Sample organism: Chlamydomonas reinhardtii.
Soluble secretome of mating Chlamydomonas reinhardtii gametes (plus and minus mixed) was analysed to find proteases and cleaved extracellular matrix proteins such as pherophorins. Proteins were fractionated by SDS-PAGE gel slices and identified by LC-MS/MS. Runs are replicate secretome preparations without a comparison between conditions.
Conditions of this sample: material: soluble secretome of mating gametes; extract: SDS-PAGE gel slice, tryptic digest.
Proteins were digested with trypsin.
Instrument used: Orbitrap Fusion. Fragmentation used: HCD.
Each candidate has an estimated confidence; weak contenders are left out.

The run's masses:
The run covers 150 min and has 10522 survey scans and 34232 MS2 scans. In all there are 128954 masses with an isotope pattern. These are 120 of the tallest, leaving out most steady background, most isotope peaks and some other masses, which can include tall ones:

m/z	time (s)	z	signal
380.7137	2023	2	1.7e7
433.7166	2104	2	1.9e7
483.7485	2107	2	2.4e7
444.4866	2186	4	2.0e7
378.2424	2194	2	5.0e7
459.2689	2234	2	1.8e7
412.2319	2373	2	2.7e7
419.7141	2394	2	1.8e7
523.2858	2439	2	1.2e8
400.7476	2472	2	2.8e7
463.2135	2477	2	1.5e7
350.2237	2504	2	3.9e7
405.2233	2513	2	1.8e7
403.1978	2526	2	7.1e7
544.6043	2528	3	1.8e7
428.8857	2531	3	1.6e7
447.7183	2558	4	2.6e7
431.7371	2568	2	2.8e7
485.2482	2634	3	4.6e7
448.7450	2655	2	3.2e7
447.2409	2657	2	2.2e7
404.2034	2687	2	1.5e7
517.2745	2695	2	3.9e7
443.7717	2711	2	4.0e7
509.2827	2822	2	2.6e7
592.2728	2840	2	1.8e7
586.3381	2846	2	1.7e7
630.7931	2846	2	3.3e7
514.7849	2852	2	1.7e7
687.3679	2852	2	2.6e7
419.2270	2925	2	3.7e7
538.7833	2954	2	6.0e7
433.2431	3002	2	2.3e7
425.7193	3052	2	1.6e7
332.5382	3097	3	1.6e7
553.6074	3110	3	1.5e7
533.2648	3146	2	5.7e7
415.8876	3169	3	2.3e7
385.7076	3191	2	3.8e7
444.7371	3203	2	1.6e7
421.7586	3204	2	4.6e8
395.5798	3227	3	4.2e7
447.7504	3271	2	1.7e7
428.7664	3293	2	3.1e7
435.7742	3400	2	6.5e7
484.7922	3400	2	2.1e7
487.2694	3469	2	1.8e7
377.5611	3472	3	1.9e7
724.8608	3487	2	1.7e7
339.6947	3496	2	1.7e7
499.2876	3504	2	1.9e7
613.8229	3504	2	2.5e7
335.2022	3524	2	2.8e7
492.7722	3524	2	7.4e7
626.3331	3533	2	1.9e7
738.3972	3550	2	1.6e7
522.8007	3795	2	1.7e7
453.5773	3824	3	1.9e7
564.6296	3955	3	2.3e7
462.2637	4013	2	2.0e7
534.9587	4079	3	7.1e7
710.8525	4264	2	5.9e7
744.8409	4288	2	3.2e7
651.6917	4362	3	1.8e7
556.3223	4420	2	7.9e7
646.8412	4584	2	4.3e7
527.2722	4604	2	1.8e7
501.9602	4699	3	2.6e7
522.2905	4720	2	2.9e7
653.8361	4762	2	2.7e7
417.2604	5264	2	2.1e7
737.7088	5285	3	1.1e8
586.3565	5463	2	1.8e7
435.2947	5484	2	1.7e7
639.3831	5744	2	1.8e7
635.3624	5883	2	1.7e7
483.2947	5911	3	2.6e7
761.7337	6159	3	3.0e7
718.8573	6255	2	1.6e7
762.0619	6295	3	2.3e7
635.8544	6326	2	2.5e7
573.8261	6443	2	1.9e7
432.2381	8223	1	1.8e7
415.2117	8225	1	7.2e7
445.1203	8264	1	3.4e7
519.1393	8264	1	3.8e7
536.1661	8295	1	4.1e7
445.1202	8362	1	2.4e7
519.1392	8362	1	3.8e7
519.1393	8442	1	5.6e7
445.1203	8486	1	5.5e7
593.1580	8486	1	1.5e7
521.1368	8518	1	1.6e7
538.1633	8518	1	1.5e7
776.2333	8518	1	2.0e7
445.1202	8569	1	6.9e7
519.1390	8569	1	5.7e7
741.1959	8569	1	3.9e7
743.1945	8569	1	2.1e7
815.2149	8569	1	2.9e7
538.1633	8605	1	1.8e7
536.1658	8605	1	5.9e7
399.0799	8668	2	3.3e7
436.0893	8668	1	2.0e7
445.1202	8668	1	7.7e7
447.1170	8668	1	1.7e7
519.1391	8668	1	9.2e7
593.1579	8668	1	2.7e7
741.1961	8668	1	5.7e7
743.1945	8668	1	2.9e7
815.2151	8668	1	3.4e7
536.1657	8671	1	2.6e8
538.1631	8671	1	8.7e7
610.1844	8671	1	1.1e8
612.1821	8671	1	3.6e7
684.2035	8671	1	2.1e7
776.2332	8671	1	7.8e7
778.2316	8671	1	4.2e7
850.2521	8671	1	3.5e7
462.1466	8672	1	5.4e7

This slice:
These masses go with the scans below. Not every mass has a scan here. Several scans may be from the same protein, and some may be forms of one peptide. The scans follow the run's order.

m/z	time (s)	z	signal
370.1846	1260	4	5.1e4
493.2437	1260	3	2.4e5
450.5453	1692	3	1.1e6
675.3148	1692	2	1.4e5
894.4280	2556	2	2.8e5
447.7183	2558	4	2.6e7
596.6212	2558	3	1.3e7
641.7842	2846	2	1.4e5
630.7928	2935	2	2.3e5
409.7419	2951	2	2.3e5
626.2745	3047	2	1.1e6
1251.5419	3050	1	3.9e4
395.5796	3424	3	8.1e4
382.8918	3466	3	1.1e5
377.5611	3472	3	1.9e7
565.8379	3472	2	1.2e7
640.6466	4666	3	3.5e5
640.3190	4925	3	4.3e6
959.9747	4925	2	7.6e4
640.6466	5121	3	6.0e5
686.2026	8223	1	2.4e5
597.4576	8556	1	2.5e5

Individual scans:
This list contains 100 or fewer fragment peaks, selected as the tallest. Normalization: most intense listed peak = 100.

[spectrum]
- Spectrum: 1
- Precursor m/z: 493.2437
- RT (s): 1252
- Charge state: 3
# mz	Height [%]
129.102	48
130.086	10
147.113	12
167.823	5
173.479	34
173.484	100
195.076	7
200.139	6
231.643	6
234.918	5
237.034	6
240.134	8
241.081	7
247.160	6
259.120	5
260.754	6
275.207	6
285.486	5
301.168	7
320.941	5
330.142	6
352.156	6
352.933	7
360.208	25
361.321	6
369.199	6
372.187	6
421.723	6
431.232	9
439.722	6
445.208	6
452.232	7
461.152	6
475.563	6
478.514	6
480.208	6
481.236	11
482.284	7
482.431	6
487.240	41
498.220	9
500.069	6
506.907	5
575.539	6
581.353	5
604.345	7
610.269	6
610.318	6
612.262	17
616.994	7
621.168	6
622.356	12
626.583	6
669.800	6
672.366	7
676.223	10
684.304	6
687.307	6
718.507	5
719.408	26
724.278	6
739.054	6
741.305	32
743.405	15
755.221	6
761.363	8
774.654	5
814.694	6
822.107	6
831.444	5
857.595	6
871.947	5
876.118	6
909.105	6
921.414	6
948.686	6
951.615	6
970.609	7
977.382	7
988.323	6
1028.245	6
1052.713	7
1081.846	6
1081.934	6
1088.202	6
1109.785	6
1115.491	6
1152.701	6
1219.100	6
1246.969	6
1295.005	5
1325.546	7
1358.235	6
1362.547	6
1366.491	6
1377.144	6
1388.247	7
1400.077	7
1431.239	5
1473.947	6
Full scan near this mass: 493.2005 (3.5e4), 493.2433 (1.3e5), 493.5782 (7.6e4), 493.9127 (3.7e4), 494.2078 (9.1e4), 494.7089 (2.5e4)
Assigned peaks: y1 +K (147.113); y2 +K (275.207); y4²⁺ +FA (247.160); y5 +E (622.356); y6 +P (719.408); y6²⁺ (360.208); y10²⁺ (610.318); y1-H2O (129.102); y1-NH3 (130.086); y5-H2O (604.345); b2-H2O (241.081); b4-H2O (498.220); b5-H2O (612.262); b6-H2O (741.305); precursor-H2O³⁺ (487.240); internal-EKN (372.187); internal-PEFA (445.208)
Top candidate: EEEKNEPEFAKK
Posterior probability: 0.99
From: Phosphoglycerate kinase, chloroplastic (P41758)

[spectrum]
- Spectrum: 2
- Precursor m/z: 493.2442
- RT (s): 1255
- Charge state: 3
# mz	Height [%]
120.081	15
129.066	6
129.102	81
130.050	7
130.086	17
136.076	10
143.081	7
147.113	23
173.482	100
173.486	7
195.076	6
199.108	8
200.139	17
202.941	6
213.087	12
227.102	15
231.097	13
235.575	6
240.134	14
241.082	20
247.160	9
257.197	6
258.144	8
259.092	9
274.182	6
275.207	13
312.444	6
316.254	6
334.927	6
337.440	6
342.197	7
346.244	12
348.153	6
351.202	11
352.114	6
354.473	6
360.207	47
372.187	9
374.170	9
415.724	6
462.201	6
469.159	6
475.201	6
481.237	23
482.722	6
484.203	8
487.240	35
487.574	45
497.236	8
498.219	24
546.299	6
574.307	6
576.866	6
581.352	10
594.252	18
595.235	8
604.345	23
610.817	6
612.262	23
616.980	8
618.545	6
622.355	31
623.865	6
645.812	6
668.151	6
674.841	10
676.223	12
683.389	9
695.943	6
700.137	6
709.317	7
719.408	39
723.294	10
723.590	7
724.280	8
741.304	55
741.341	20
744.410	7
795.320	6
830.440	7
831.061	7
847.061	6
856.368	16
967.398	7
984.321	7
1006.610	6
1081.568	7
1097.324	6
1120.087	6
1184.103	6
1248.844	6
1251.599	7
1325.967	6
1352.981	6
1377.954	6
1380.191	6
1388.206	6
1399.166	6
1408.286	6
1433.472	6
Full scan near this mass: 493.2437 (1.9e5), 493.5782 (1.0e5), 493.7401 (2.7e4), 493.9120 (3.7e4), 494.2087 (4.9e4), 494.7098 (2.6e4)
Same precursor as scan 1 and at about the same time. Shared peaks include scan 1's y1, y2, y4²⁺, y5, y6 and y6²⁺.
Assigned peaks: y1 +K (147.113); y2 +K (275.207); y3 +A (346.244); y4²⁺ +F (247.160); y5 +E (622.355); y6 +P (719.408); y6²⁺ (360.207); y11²⁺ (674.841); b2 +EE (259.092); b7 (856.368); y1-H2O (129.102); y1-NH3 (130.086); y2-H2O (257.197); y5-H2O (604.345); y6-H2O²⁺ (351.202); y7-H2O (830.440); y7-H2O²⁺ (415.724); b2-H2O (241.082); b4-H2O (498.219); b5-H2O (612.262); b6-H2O (741.304); b8-H2O (967.398); b8-H2O²⁺ (484.203); a2 (231.097); precursor-H2O³⁺ (487.240); internal-EP-CO (199.108); internal-AK (200.139); internal-EP (227.102); internal-EK-H2O (240.134); internal-EK (258.144); internal-EFA (348.153); internal-EKN (372.187); internal-PEF (374.170); imm. F (120.081); precursor-H2O³⁺ isotope (487.574)
Top candidate: EEEKNEPEFAKK
Posterior probability: 0.99
From: Phosphoglycerate kinase, chloroplastic (P41758)

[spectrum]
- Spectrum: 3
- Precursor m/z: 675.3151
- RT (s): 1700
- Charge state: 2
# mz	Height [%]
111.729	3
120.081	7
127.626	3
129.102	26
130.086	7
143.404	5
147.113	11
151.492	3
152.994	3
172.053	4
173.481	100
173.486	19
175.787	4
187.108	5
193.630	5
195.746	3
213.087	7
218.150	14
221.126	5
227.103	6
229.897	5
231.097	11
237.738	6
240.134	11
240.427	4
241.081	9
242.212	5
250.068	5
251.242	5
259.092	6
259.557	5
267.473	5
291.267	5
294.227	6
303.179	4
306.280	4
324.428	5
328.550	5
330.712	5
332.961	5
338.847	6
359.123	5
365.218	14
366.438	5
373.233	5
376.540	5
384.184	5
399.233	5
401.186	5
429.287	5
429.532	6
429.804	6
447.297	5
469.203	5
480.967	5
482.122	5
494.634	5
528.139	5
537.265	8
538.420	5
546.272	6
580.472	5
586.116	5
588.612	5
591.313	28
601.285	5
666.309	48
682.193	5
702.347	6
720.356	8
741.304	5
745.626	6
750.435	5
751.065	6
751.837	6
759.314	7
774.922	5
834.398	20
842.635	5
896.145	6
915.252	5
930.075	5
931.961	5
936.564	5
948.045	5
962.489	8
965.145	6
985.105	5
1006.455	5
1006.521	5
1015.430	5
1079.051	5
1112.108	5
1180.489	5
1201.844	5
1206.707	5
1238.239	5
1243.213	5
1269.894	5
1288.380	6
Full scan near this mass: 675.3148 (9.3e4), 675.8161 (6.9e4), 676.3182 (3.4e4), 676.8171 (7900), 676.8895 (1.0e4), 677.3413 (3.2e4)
Against scan 1, the neutral mass is about 128.09 Da lighter. Shared peaks include that scan's y1. Shifted by that mass, divided by the ion's charge: scan 1's y6 to 591.313 (y5 here), y10²⁺ to 546.272 (y9²⁺ here).
Assigned peaks: y1 +K (147.113); y2 +A (218.150); y3 +F (365.218); y5 +PE (591.313); y6 +E (720.356); y7 +N (834.398); y8 +K (962.489); y9²⁺ +E (546.272); b2 +EE (259.092); b6 (759.314); y1-H2O (129.102); y1-NH3 (130.086); y6-H2O (702.347); y9-H2O²⁺ (537.265); b2-H2O (241.081); b6-H2O (741.304); a2 (231.097); precursor-H2O²⁺ (666.309); imm. F (120.081)
Top candidate: EEEKNEPEFAK
Posterior probability: 0.99
From: Phosphoglycerate kinase, chloroplastic (P41758)

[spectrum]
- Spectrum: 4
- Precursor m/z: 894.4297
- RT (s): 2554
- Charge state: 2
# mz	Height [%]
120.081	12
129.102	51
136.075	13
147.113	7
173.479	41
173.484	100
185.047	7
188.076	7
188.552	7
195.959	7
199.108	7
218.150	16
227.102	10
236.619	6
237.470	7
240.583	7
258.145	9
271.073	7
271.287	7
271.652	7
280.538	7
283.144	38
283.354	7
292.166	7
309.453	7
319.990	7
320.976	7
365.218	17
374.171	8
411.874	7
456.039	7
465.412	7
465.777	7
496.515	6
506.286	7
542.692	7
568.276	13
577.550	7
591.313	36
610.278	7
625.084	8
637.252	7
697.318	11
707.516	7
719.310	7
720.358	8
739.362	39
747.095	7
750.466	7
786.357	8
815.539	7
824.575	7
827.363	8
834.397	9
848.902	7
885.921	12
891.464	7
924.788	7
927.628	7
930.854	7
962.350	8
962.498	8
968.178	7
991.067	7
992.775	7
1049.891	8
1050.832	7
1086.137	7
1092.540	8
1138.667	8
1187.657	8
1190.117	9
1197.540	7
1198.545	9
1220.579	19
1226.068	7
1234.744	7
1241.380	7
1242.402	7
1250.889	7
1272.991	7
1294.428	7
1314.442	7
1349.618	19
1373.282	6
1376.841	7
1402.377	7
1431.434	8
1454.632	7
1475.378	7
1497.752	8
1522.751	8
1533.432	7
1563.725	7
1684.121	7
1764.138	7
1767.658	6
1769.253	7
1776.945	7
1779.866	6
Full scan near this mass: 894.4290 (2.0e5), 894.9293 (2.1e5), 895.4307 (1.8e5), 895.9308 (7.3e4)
Relative to scan 3, this peptide measures about 438.23 Da heavier. Shared peaks include scan 3's y1, y2, y3, y5, y6, y7 and y8. Moved by the same mass: scan 3's b2 to 697.318 (b5 here), b6 to 1197.540 (b9 here).
Assigned peaks: y1 +K (147.113); y2 +A (218.150); y3 +F (365.218); y5 +PE (591.313); y6 +E (720.358); y7 +N (834.397); y8 +K (962.498); y10 +EE (1220.579); y11 +E (1349.618); y12²⁺ +K (739.362); b4 (568.276); b5 +E (697.318); b9 (1197.540); y1-H2O (129.102); a2 (283.144); precursor-NH3²⁺ (885.921); internal-PEF (374.171); imm. F (120.081); imm. Y (136.075); b9 isotope (1198.545)
Top candidate: FYKEEEKNEPEFAK
Posterior probability: 0.99
From: Phosphoglycerate kinase, chloroplastic (P41758)

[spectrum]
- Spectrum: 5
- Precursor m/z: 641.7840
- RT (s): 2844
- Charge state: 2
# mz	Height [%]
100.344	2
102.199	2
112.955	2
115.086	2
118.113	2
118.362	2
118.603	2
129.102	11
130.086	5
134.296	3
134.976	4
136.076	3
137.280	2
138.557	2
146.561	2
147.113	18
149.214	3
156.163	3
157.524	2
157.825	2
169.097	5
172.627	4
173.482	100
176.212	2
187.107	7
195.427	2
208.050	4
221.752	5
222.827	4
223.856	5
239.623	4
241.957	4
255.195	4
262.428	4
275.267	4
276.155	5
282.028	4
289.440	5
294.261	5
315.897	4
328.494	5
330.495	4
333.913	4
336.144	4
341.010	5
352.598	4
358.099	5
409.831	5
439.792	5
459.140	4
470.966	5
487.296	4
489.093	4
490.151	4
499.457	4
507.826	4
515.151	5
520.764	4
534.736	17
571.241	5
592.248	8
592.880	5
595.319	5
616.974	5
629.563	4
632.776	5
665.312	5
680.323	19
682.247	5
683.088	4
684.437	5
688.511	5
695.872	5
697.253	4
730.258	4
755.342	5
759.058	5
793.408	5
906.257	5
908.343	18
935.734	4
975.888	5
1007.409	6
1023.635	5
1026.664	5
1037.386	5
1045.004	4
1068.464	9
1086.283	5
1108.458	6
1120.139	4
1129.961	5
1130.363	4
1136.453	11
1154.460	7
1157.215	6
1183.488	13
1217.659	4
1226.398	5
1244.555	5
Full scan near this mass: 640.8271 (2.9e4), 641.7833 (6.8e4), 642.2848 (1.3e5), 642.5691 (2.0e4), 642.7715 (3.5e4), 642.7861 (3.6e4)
Assigned peaks: y1 +K (147.113); y2 +E (276.155); y6 (680.323); y7 +I (793.408); y9 +DC[Carbamidomethyl] (1068.464); y9²⁺ (534.736); y10 +D (1183.488); y10²⁺ (592.248); b8 (908.343); b9 +V (1007.409); b10 +E (1136.453); y1-H2O (129.102); y1-NH3 (130.086); a2 (187.107); a10 (1108.458); precursor-H2O²⁺ (632.776)
Top candidate: VDDC[Carbamidomethyl]IGPEVEK, carrying a sodium ion in place of a proton (+21.982 Da) at an undetermined site
Posterior probability: 0.90
From: Phosphoglycerate kinase, chloroplastic (P41758)

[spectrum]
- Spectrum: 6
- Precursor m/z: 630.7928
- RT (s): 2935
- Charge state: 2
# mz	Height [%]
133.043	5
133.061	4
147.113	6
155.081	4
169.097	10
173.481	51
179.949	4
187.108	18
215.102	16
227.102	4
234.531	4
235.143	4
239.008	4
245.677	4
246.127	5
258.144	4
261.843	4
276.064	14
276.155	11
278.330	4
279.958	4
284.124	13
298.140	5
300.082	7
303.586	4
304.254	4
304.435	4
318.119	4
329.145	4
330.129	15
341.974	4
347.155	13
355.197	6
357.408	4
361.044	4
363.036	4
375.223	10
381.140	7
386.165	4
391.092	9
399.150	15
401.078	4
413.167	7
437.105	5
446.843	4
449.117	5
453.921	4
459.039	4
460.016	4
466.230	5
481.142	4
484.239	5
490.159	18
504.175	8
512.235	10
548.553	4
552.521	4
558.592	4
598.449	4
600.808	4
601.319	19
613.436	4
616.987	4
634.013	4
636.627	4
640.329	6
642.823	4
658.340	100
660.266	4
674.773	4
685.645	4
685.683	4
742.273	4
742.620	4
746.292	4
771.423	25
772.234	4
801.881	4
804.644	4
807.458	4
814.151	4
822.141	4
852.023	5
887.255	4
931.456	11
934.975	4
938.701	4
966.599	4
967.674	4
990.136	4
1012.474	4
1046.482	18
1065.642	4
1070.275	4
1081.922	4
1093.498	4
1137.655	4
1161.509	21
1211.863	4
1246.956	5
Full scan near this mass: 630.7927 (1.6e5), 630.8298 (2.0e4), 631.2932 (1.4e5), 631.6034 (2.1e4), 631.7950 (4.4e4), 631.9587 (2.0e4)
Relative to scan 5, the neutral mass is about 21.98 Da lighter. Recurring here: scan 5's y1 and y2. Shifted by that mass: that scan's y6 to 658.340, y7 to 771.423, y9 to 1046.482, y10 to 1161.509.
Assigned peaks: y1 +K (147.113); y2 +E (276.155); y3 +V (375.223); y5 +PE (601.319); y6 +G (658.340); y7 +I (771.423); y8 +C[Carbamidomethyl] (931.456); y8²⁺ (466.230); y9 +D (1046.482); y10 +D (1161.509); b2 +VD (215.102); b3 +D (330.129); b4 +C[Carbamidomethyl] (490.159); b6 +IG (660.266); y2-H2O (258.144); y6-H2O (640.329); a2 (187.108); internal-GP (155.081); internal-PE (227.102); internal-DC[Carbamidomethyl] (276.064); internal-GPE (284.124); internal-DDC[Carbamidomethyl] (391.092); internal-DDC[Carbamidomethyl]I (504.175); imm. C(cam) (133.043)
Top candidate: VDDC[Carbamidomethyl]IGPEVEK
Posterior probability: 0.99
From: Phosphoglycerate kinase, chloroplastic (P41758)

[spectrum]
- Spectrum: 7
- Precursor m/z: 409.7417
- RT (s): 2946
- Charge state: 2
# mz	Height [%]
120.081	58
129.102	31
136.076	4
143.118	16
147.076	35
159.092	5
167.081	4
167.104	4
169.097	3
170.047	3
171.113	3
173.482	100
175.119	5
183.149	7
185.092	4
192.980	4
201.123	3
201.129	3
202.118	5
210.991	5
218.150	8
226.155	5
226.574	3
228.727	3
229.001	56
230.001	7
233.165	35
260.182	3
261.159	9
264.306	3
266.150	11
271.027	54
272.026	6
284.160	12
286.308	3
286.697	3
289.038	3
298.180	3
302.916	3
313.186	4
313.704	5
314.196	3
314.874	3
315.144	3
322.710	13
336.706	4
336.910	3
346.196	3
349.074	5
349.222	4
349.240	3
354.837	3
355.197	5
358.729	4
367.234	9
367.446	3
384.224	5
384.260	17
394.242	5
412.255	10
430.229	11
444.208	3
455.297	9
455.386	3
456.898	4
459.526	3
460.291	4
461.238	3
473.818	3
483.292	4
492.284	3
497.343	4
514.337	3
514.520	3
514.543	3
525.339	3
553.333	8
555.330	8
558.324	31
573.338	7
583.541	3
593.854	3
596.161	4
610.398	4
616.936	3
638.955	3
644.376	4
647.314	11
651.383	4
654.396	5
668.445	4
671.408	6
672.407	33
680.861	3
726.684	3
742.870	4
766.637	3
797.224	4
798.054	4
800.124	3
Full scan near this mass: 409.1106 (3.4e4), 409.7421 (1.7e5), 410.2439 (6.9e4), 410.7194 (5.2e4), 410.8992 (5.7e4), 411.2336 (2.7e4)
Assigned peaks: y2 +AG (147.076); y5 +PSV (430.229); y6 +K (558.324); y7 +L (671.408); b2 +FL (261.159); b5 +KPS (573.338); b6 +V (672.407); b6²⁺ (336.706); b5-H2O (555.330); b6-H2O (654.396); a2 (233.165); internal-PSV-H2O (266.150); internal-PSV (284.160); internal-KPS (313.186); internal-PSVA (355.197); internal-KPSV (412.255); imm. F (120.081)
Top candidate: FLKPSVAG
Posterior probability: 0.98
From: Phosphoglycerate kinase, chloroplastic (P41758)

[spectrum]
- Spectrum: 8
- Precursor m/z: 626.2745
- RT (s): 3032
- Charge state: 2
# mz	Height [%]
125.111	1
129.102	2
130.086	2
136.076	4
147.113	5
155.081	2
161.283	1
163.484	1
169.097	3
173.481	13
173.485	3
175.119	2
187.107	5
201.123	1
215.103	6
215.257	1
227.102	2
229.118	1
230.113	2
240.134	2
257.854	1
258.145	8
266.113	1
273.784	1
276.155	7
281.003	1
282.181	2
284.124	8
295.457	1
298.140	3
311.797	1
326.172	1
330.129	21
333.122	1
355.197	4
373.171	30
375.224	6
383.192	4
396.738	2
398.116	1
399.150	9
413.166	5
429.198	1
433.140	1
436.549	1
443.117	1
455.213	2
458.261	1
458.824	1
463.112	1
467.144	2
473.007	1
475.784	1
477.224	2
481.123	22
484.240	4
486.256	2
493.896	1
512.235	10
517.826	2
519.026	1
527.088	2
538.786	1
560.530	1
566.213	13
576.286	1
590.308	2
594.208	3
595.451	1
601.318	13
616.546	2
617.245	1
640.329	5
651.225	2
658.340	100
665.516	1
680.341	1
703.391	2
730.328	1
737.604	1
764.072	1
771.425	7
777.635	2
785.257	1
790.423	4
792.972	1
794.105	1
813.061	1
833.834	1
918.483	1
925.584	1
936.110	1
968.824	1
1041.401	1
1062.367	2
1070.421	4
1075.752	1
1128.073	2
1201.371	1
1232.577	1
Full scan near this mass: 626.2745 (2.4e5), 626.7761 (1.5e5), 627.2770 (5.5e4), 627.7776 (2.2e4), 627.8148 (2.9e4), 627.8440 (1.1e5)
Against scan 6, this peptide measures about 9.04 Da lighter. Recurring here: scan 6's b2, b3, y1, y2, y3, y5, y6 and y7. Moved by the same mass: scan 6's b4 to 481.123, b6 to 651.225.
Assigned peaks: y1 +K (147.113); y2 +E (276.155); y3 +V (375.224); y5 +PE (601.318); y6 +G (658.340); y7 +I (771.425); b2 +VD (215.103); b3 +D (330.129); b4 +C[Trioxidation] (481.123); b5 +I (594.208); b6 +G (651.225); y1-H2O (129.102); y1-NH3 (130.086); y2-H2O (258.145); y4-H2O (486.256); y6-H2O (640.329); b4-H2O (463.112); a2 (187.107); a5 (566.213); internal-GP (155.081); internal-EV-CO (201.123); internal-PE (227.102); internal-EV (229.118); internal-GPE-H2O (266.113); internal-GPE (284.124); internal-PEV (326.172); internal-GPEV (383.192); internal-PEVE (455.213)
Top candidate: VDDC[Trioxidation]IGPEVEK
Posterior probability: 0.90
From: Phosphoglycerate kinase, chloroplastic (P41758)

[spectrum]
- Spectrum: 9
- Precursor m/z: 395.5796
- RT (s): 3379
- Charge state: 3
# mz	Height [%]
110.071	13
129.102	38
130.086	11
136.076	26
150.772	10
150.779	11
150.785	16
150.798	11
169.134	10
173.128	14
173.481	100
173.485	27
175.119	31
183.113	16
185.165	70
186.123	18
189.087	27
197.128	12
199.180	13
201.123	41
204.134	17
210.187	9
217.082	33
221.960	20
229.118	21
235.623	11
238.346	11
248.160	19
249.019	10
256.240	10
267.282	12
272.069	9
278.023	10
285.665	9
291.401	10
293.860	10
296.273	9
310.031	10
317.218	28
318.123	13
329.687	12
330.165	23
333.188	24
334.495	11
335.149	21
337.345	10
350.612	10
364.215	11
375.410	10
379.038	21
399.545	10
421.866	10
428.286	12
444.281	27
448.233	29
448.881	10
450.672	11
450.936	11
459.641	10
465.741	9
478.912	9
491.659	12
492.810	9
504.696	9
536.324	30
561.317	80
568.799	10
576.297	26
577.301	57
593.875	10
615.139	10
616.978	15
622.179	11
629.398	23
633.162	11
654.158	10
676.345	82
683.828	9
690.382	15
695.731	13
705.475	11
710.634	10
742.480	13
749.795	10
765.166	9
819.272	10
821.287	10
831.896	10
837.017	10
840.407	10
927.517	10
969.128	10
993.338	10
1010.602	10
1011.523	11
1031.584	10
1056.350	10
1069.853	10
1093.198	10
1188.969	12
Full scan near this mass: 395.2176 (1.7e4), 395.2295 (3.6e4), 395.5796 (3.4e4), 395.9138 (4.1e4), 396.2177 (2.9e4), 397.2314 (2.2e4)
Assigned peaks: y2 +TK (248.160); y4 +PV (444.281); y6 +GK (629.398); y7 +L (742.480); y8²⁺ +L (428.286); y9²⁺ +E (492.810); y10²⁺ +S (536.324); b2 +LS (201.123); b3 +E (330.165); y1-H2O (129.102); y1-NH3 (130.086); b2-H2O (183.113); a2 (173.128)
Top candidate: LSELLGKPVTK
Posterior probability: 0.90
From: Phosphoglycerate kinase, chloroplastic (P41758)

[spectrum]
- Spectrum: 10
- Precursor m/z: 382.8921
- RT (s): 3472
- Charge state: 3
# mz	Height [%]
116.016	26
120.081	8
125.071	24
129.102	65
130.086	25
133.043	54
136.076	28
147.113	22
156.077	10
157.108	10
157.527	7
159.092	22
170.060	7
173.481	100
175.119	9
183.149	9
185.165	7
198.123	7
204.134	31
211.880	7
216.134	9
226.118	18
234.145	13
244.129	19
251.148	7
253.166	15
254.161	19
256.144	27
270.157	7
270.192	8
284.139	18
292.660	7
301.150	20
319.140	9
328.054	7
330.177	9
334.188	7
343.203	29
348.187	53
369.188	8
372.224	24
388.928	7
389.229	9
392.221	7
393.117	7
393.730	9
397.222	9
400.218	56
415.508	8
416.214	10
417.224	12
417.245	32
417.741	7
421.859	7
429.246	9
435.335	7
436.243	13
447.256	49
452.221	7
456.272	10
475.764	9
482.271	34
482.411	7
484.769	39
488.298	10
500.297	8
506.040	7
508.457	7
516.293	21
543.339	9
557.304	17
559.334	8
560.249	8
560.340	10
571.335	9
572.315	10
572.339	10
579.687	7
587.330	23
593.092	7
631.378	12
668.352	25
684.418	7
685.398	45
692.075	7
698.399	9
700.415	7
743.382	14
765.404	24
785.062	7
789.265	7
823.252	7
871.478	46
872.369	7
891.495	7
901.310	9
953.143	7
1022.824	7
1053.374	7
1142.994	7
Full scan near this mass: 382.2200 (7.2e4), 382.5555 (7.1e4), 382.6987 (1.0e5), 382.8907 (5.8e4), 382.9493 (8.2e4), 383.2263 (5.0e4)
Assigned peaks: y1 +K (147.113); y2 +S (234.145); y4 +GG (348.187); y5 +V (447.256); y6 +I (560.340); y7 +A (631.378); b2 +RP[Oxidation] (270.157); b3 +F (417.224); b4 +V (516.293); b5 +A (587.330); b6 +I (700.415); y1-H2O (129.102); y1-NH3 (130.086); y2-H2O (216.134); y4-H2O (330.177); y5-H2O (429.246); a3 (389.229); a4 (488.298); a5 (559.334); imm. F (120.081)
Top candidate: RP[Oxidation]FVAIVGGSK
Posterior probability: 0.70
From: Phosphoglycerate kinase, chloroplastic (P41758), if the peptide is right

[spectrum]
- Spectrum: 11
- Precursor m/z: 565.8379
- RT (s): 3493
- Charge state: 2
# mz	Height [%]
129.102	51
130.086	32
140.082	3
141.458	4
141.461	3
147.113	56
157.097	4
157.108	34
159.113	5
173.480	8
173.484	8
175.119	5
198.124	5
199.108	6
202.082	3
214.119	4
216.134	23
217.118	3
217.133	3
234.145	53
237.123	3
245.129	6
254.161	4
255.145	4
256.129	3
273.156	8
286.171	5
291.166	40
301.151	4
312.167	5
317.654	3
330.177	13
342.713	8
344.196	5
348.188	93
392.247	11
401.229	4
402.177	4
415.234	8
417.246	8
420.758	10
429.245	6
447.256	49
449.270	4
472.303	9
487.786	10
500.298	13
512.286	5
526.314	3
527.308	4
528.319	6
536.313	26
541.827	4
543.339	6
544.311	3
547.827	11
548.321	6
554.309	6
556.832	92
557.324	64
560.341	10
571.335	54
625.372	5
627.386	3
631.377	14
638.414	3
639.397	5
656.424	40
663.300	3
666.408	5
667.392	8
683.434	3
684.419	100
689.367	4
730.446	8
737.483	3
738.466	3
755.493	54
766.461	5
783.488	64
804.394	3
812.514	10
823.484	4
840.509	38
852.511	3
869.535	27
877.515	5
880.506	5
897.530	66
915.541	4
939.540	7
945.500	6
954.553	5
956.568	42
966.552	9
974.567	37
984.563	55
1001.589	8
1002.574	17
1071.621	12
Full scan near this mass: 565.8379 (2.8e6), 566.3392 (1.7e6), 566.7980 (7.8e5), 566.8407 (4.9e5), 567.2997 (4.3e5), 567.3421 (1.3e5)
Assigned peaks: y1 +K (147.113); y2 +S (234.145); y3 +G (291.166); y4 +G (348.188); y5 +V (447.256); y6 +I (560.341); y7 +A (631.377); y8 +V (730.446); y9 +F (877.515); y10 +P (974.567); y10²⁺ (487.786); b2 +RP (254.161); b3 +F (401.229); b4 +V (500.298); b5 +A (571.335); b5²⁺ (286.171); b6 +I (684.419); b6²⁺ (342.713); b7 +V (783.488); b7²⁺ (392.247); b8 +G (840.509); b8²⁺ (420.758); b9 +G (897.530); b9²⁺ (449.270); b10 +S (984.563); y1-H2O (129.102); y1-NH3 (130.086); y2-H2O (216.134); y2-NH3 (217.118); y3-H2O (273.156); y4-H2O (330.177); y5-H2O (429.245); b5-NH3 (554.309); b6-H2O (666.408); b6-NH3 (667.392); b7-NH3 (766.461); b8-NH3 (823.484); b9-NH3 (880.506); b10-H2O (966.552); a4 (472.303); a5 (543.339); a6 (656.424); a7 (755.493); a8 (812.514); a9 (869.535); a10 (956.568); precursor-H2O²⁺ (556.832); precursor-NH3²⁺ (557.324); internal-VG (157.097); internal-GGS (202.082); internal-VGG (214.119); internal-PF-CO (217.133); internal-PF (245.129); internal-VGGS (301.151); internal-PFV (344.196); internal-PFVA (415.234); internal-PFVAI (528.319); internal-PFVAIV (627.386)
Top candidate: RPFVAIVGGSK
Posterior probability: 0.99
From: Phosphoglycerate kinase, chloroplastic (P41758)

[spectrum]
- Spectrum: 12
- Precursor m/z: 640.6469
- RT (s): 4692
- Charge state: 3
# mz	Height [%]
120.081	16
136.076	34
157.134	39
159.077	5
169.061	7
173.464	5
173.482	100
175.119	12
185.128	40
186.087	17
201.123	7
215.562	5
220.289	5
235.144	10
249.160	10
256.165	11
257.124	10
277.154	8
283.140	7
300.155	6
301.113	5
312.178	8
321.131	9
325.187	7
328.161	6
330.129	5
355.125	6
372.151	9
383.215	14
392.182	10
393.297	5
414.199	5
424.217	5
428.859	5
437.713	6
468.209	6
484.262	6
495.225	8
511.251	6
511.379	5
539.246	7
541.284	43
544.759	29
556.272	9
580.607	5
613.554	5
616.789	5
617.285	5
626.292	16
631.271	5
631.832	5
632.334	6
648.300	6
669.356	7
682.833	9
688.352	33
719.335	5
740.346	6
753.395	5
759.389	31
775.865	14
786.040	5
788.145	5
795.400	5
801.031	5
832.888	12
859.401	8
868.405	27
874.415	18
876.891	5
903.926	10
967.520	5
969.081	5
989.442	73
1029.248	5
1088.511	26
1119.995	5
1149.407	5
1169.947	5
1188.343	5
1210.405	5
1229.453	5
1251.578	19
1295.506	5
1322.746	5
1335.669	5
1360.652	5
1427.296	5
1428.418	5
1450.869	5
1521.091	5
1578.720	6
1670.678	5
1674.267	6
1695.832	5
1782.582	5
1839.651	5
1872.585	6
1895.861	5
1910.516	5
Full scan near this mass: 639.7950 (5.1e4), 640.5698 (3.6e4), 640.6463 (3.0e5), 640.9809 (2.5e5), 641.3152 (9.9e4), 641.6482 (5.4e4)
Assigned peaks: y1 +R (175.119); y2 +H (312.178); y3 +A (383.215); y4 +T (484.262); y5 +G (541.284); y6 +F (688.352); y7 +A (759.389); y8 +D (874.415); y8²⁺ (437.713); y9 +N[Deamidated] (989.442); y9²⁺ (495.225); y10 +V (1088.511); y10²⁺ (544.759); y11 +Y (1251.578); y11²⁺ (626.292); y12²⁺ +L (682.833); y13²⁺ +D (740.346); y14²⁺ +A (775.865); y15²⁺ +N (832.888); y16²⁺ +A (868.405); y17²⁺ +A (903.926); b2 +LA (185.128); b3 +A (256.165); b6 +NAD (556.272); b7 +L (669.356); y11-H2O²⁺ (617.285); y16-H2O²⁺ (859.401); b5-NH3 (424.217); b6-NH3 (539.246); a2 (157.134); internal-GT (159.077); internal-AN (186.087); internal-LY-CO (249.160); internal-AAN (257.124); internal-LY (277.154); internal-ADL (300.155); internal-NAD (301.113); internal-AANA (328.161); internal-VN[Deamidated]D (330.129); internal-ANAD (372.151); internal-DLY (392.182); internal-NADL (414.199); imm. F (120.081); imm. Y (136.076)
Top candidate: LAANADLYVN[Deamidated]DAFGTAHR
Posterior probability: 0.99
From: Phosphoglycerate kinase, chloroplastic (P41758)

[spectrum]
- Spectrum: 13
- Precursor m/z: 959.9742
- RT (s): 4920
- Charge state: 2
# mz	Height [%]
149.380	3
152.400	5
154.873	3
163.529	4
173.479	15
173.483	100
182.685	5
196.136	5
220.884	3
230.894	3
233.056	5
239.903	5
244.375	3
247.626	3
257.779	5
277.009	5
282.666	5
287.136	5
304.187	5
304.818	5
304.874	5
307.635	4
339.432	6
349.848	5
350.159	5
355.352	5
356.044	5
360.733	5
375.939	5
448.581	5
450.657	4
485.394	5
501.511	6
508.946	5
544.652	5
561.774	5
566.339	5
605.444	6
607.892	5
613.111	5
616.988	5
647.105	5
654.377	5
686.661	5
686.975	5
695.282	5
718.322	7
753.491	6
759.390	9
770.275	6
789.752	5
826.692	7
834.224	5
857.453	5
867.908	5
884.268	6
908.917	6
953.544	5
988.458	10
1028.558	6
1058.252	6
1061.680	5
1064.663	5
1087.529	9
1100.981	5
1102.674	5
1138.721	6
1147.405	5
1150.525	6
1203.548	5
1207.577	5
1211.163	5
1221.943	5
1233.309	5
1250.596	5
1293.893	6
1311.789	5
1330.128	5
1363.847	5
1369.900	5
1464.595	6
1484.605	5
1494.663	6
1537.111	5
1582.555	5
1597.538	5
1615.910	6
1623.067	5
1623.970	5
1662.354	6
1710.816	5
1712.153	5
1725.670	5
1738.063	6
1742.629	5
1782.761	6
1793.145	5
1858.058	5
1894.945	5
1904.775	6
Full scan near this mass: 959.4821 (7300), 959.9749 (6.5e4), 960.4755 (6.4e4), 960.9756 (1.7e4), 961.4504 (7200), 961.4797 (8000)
Relative to scan 12, the neutral mass is about 0.99 Da lighter. Recurring here: scan 12's y7. Shifted by that mass, divided by the ion's charge: that scan's y9 to 988.458, y10 to 1087.529, y11 to 1250.596, y16²⁺ to 867.908.
Assigned peaks: y7 (759.390); y9 +ND (988.458); y10 +V (1087.529); y11 +Y (1250.596); y16²⁺ (867.908)
Top candidate: LAANADLYVNDAFGTAHR
Posterior probability: 0.90
From: Phosphoglycerate kinase, chloroplastic (P41758)

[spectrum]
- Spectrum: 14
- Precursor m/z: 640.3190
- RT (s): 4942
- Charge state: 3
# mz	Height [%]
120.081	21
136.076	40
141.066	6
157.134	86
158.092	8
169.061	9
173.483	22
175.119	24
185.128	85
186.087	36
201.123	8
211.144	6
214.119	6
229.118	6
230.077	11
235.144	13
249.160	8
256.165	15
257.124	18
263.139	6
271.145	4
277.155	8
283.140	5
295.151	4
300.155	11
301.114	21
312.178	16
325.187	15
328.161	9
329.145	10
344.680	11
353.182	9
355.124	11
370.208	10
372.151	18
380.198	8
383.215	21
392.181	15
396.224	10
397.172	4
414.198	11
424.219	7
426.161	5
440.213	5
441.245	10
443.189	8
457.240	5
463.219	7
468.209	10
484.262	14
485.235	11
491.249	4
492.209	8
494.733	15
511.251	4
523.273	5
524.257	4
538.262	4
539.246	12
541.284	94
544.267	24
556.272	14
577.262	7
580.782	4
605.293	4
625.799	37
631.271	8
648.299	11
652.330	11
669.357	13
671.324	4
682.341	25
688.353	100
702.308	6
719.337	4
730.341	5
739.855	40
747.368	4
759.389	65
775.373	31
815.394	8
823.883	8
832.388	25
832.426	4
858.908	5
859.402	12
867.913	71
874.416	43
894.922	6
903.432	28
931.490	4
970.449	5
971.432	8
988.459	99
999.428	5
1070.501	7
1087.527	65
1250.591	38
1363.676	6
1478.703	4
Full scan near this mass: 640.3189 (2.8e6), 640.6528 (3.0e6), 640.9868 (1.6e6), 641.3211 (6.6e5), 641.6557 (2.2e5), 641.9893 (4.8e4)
Same neutral mass as scan 13, at another charge and at about the same time. The peaks in common include scan 13's y7, y9, y10, y11 and y16²⁺.
Assigned peaks: y1 +R (175.119); y2 +H (312.178); y3 +A (383.215); y4 +T (484.262); y5 +G (541.284); y5²⁺ (271.145); y6 +F (688.353); y6²⁺ (344.680); y7 +A (759.389); y7²⁺ (380.198); y8 +D (874.416); y9 +N (988.459); y9²⁺ (494.733); y10 +V (1087.527); y10²⁺ (544.267); y11 +Y (1250.591); y11²⁺ (625.799); y12 +L (1363.676); y12²⁺ (682.341); y13 +D (1478.703); y13²⁺ (739.855); y14²⁺ +A (775.373); y15²⁺ +N (832.388); y16²⁺ +A (867.913); y17²⁺ +A (903.432); b2 +LA (185.128); b3 +A (256.165); b4 +N (370.208); b5 +A (441.245); b6 +D (556.272); b7 +L (669.357); b8 +Y (832.426); b9 +V (931.490); y1-NH3 (158.092); y2-NH3 (295.151); y5-H2O (523.273); y5-NH3 (524.257); y6-NH3 (671.324); y9-H2O (970.449); y9-NH3 (971.432); y10-NH3 (1070.501); y15-NH3²⁺ (823.883); y16-H2O²⁺ (858.908); y16-NH3²⁺ (859.402); y17-NH3²⁺ (894.922); b4-NH3 (353.182); b5-NH3 (424.219); b6-H2O (538.262); b6-NH3 (539.246); b7-NH3 (652.330); b8-NH3 (815.394); a2 (157.134); internal-AN (186.087); internal-DL-CO (201.123); internal-VN (214.119); internal-DL (229.118); internal-ND (230.077); internal-YV-CO (235.144); internal-LY-CO (249.160); internal-AAN (257.124); internal-YV (263.139); internal-LY (277.155); internal-ADL (300.155); internal-NAD (301.114); internal-AANA (328.161); internal-VND (329.145); internal-ANAD (372.151); internal-DLY (392.181); internal-NADL (414.198); internal-ADLY (463.219); internal-DLYV (491.249); internal-YVND (492.209); imm. F (120.081); imm. Y (136.076)
Top candidate: LAANADLYVNDAFGTAHR
Posterior probability: 0.99
From: Phosphoglycerate kinase, chloroplastic (P41758)

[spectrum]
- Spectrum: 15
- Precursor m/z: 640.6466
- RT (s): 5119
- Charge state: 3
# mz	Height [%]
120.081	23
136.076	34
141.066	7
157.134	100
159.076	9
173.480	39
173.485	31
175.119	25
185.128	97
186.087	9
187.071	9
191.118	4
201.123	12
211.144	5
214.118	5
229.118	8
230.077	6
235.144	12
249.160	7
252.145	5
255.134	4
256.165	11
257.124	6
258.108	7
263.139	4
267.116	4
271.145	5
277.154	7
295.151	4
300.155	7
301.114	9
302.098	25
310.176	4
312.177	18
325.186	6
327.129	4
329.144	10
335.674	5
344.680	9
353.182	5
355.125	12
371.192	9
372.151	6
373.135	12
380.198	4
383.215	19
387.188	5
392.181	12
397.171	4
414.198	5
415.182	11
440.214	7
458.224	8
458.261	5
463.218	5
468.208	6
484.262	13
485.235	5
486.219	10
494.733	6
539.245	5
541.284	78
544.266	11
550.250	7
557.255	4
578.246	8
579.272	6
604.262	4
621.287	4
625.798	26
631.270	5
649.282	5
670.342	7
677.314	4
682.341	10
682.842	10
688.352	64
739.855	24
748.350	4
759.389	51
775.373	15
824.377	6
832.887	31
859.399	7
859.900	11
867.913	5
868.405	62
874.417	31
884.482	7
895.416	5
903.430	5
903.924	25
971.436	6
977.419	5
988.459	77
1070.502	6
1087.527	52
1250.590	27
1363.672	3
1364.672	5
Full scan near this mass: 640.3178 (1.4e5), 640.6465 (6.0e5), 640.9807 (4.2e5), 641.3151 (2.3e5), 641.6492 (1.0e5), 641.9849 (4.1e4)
Same precursor as scan 12, but 7 min later. A modification may sit on another residue here, which would move the fragments between the two sites. Recurring here: that scan's y4, y5, y6, y7, y8, y15²⁺, y16²⁺ and y17²⁺.
Assigned peaks: y1 +R (175.119); y2 +H (312.177); y3 +A (383.215); y4 +T (484.262); y5 +G (541.284); y5²⁺ (271.145); y6 +F (688.352); y6²⁺ (344.680); y7 +A (759.389); y7²⁺ (380.198); y8 +D (874.417); y9 +N (988.459); y9²⁺ (494.733); y10 +V (1087.527); y10²⁺ (544.266); y11 +Y (1250.590); y11²⁺ (625.798); y12 +L (1363.672); y12²⁺ (682.341); y13²⁺ +D (739.855); y14²⁺ +A (775.373); y15²⁺ +N[Deamidated] (832.887); y16²⁺ +A (868.405); y16³⁺ (579.272); y17²⁺ +A (903.924); b2 +LA (185.128); b3 +A (256.165); b4 +N[Deamidated] (371.192); b6 +AD (557.255); b7 +L (670.342); y2-NH3 (295.151); y6-H2O²⁺ (335.674); y9-NH3 (971.436); y9-NH3²⁺ (486.219); y10-NH3 (1070.502); y15-NH3²⁺ (824.377); y16-H2O²⁺ (859.399); y16-NH3²⁺ (859.900); y17-NH3²⁺ (895.416); b4-H2O (353.182); b6-H2O (539.245); a2 (157.134); internal-GT-H2O (141.066); internal-GT (159.076); internal-AN[Deamidated] (187.071); internal-DL-CO (201.123); internal-VN (214.118); internal-DL (229.118); internal-ND (230.077); internal-YV-CO (235.144); internal-LY-CO (249.160); internal-AAN[Deamidated] (258.108); internal-YV (263.139); internal-LY (277.154); internal-ADL (300.155); internal-NDA (301.114); internal-N[Deamidated]AD (302.098); internal-VND (329.144); internal-AN[Deamidated]AD (373.135); internal-DLY (392.181); internal-N[Deamidated]ADL (415.182); internal-ADLY (463.218); imm. F (120.081); imm. Y (136.076); y12²⁺ isotope (682.842); y12 isotope (1364.672)
Top candidate: LAAN[Deamidated]ADLYVNDAFGTAHR
Posterior probability: 0.99
From: Phosphoglycerate kinase, chloroplastic (P41758)

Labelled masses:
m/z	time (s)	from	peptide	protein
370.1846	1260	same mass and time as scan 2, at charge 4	EEEKNEPEFAKK	Phosphoglycerate kinase, chloroplastic (P41758)
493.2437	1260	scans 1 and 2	EEEKNEPEFAKK	Phosphoglycerate kinase, chloroplastic (P41758)
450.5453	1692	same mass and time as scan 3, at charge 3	EEEKNEPEFAK	Phosphoglycerate kinase, chloroplastic (P41758)
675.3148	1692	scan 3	EEEKNEPEFAK	Phosphoglycerate kinase, chloroplastic (P41758)
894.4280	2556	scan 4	FYKEEEKNEPEFAK	Phosphoglycerate kinase, chloroplastic (P41758)
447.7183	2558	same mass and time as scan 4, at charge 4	FYKEEEKNEPEFAK	Phosphoglycerate kinase, chloroplastic (P41758)
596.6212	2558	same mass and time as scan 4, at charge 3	FYKEEEKNEPEFAK	Phosphoglycerate kinase, chloroplastic (P41758)
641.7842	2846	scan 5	VDDC[Carbamidomethyl]IGPEVEK with a sodium ion in place of a proton (+21.982 Da); the site is not settled	Phosphoglycerate kinase, chloroplastic (P41758)
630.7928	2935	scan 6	VDDC[Carbamidomethyl]IGPEVEK	Phosphoglycerate kinase, chloroplastic (P41758)
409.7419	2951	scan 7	FLKPSVAG	Phosphoglycerate kinase, chloroplastic (P41758)
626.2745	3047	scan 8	VDDC[Trioxidation]IGPEVEK	Phosphoglycerate kinase, chloroplastic (P41758)
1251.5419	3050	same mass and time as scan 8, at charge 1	VDDC[Trioxidation]IGPEVEK	Phosphoglycerate kinase, chloroplastic (P41758)
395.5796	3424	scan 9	LSELLGKPVTK	Phosphoglycerate kinase, chloroplastic (P41758)
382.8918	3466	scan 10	RP[Oxidation]FVAIVGGSK (uncertain)	Phosphoglycerate kinase, chloroplastic (P41758), if the peptide is right
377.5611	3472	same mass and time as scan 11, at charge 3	RPFVAIVGGSK	Phosphoglycerate kinase, chloroplastic (P41758)
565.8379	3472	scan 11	RPFVAIVGGSK	Phosphoglycerate kinase, chloroplastic (P41758)
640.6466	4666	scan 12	LAANADLYVN[Deamidated]DAFGTAHR	Phosphoglycerate kinase, chloroplastic (P41758)
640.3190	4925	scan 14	LAANADLYVNDAFGTAHR	Phosphoglycerate kinase, chloroplastic (P41758)
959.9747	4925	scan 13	LAANADLYVNDAFGTAHR	Phosphoglycerate kinase, chloroplastic (P41758)
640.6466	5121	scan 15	LAAN[Deamidated]ADLYVNDAFGTAHR	Phosphoglycerate kinase, chloroplastic (P41758)
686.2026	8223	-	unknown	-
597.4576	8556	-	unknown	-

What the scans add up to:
- Scans 1, 2, 3, 4, 5, 6, 7, 8, 9, 11, 12, 13, 14 and 15: 8 peptides of Phosphoglycerate kinase, chloroplastic (P41758). These scans cover residues 144-165, 183-215, 226-233 and 252-262 of its 461 residues. Scan 10 may belong here too.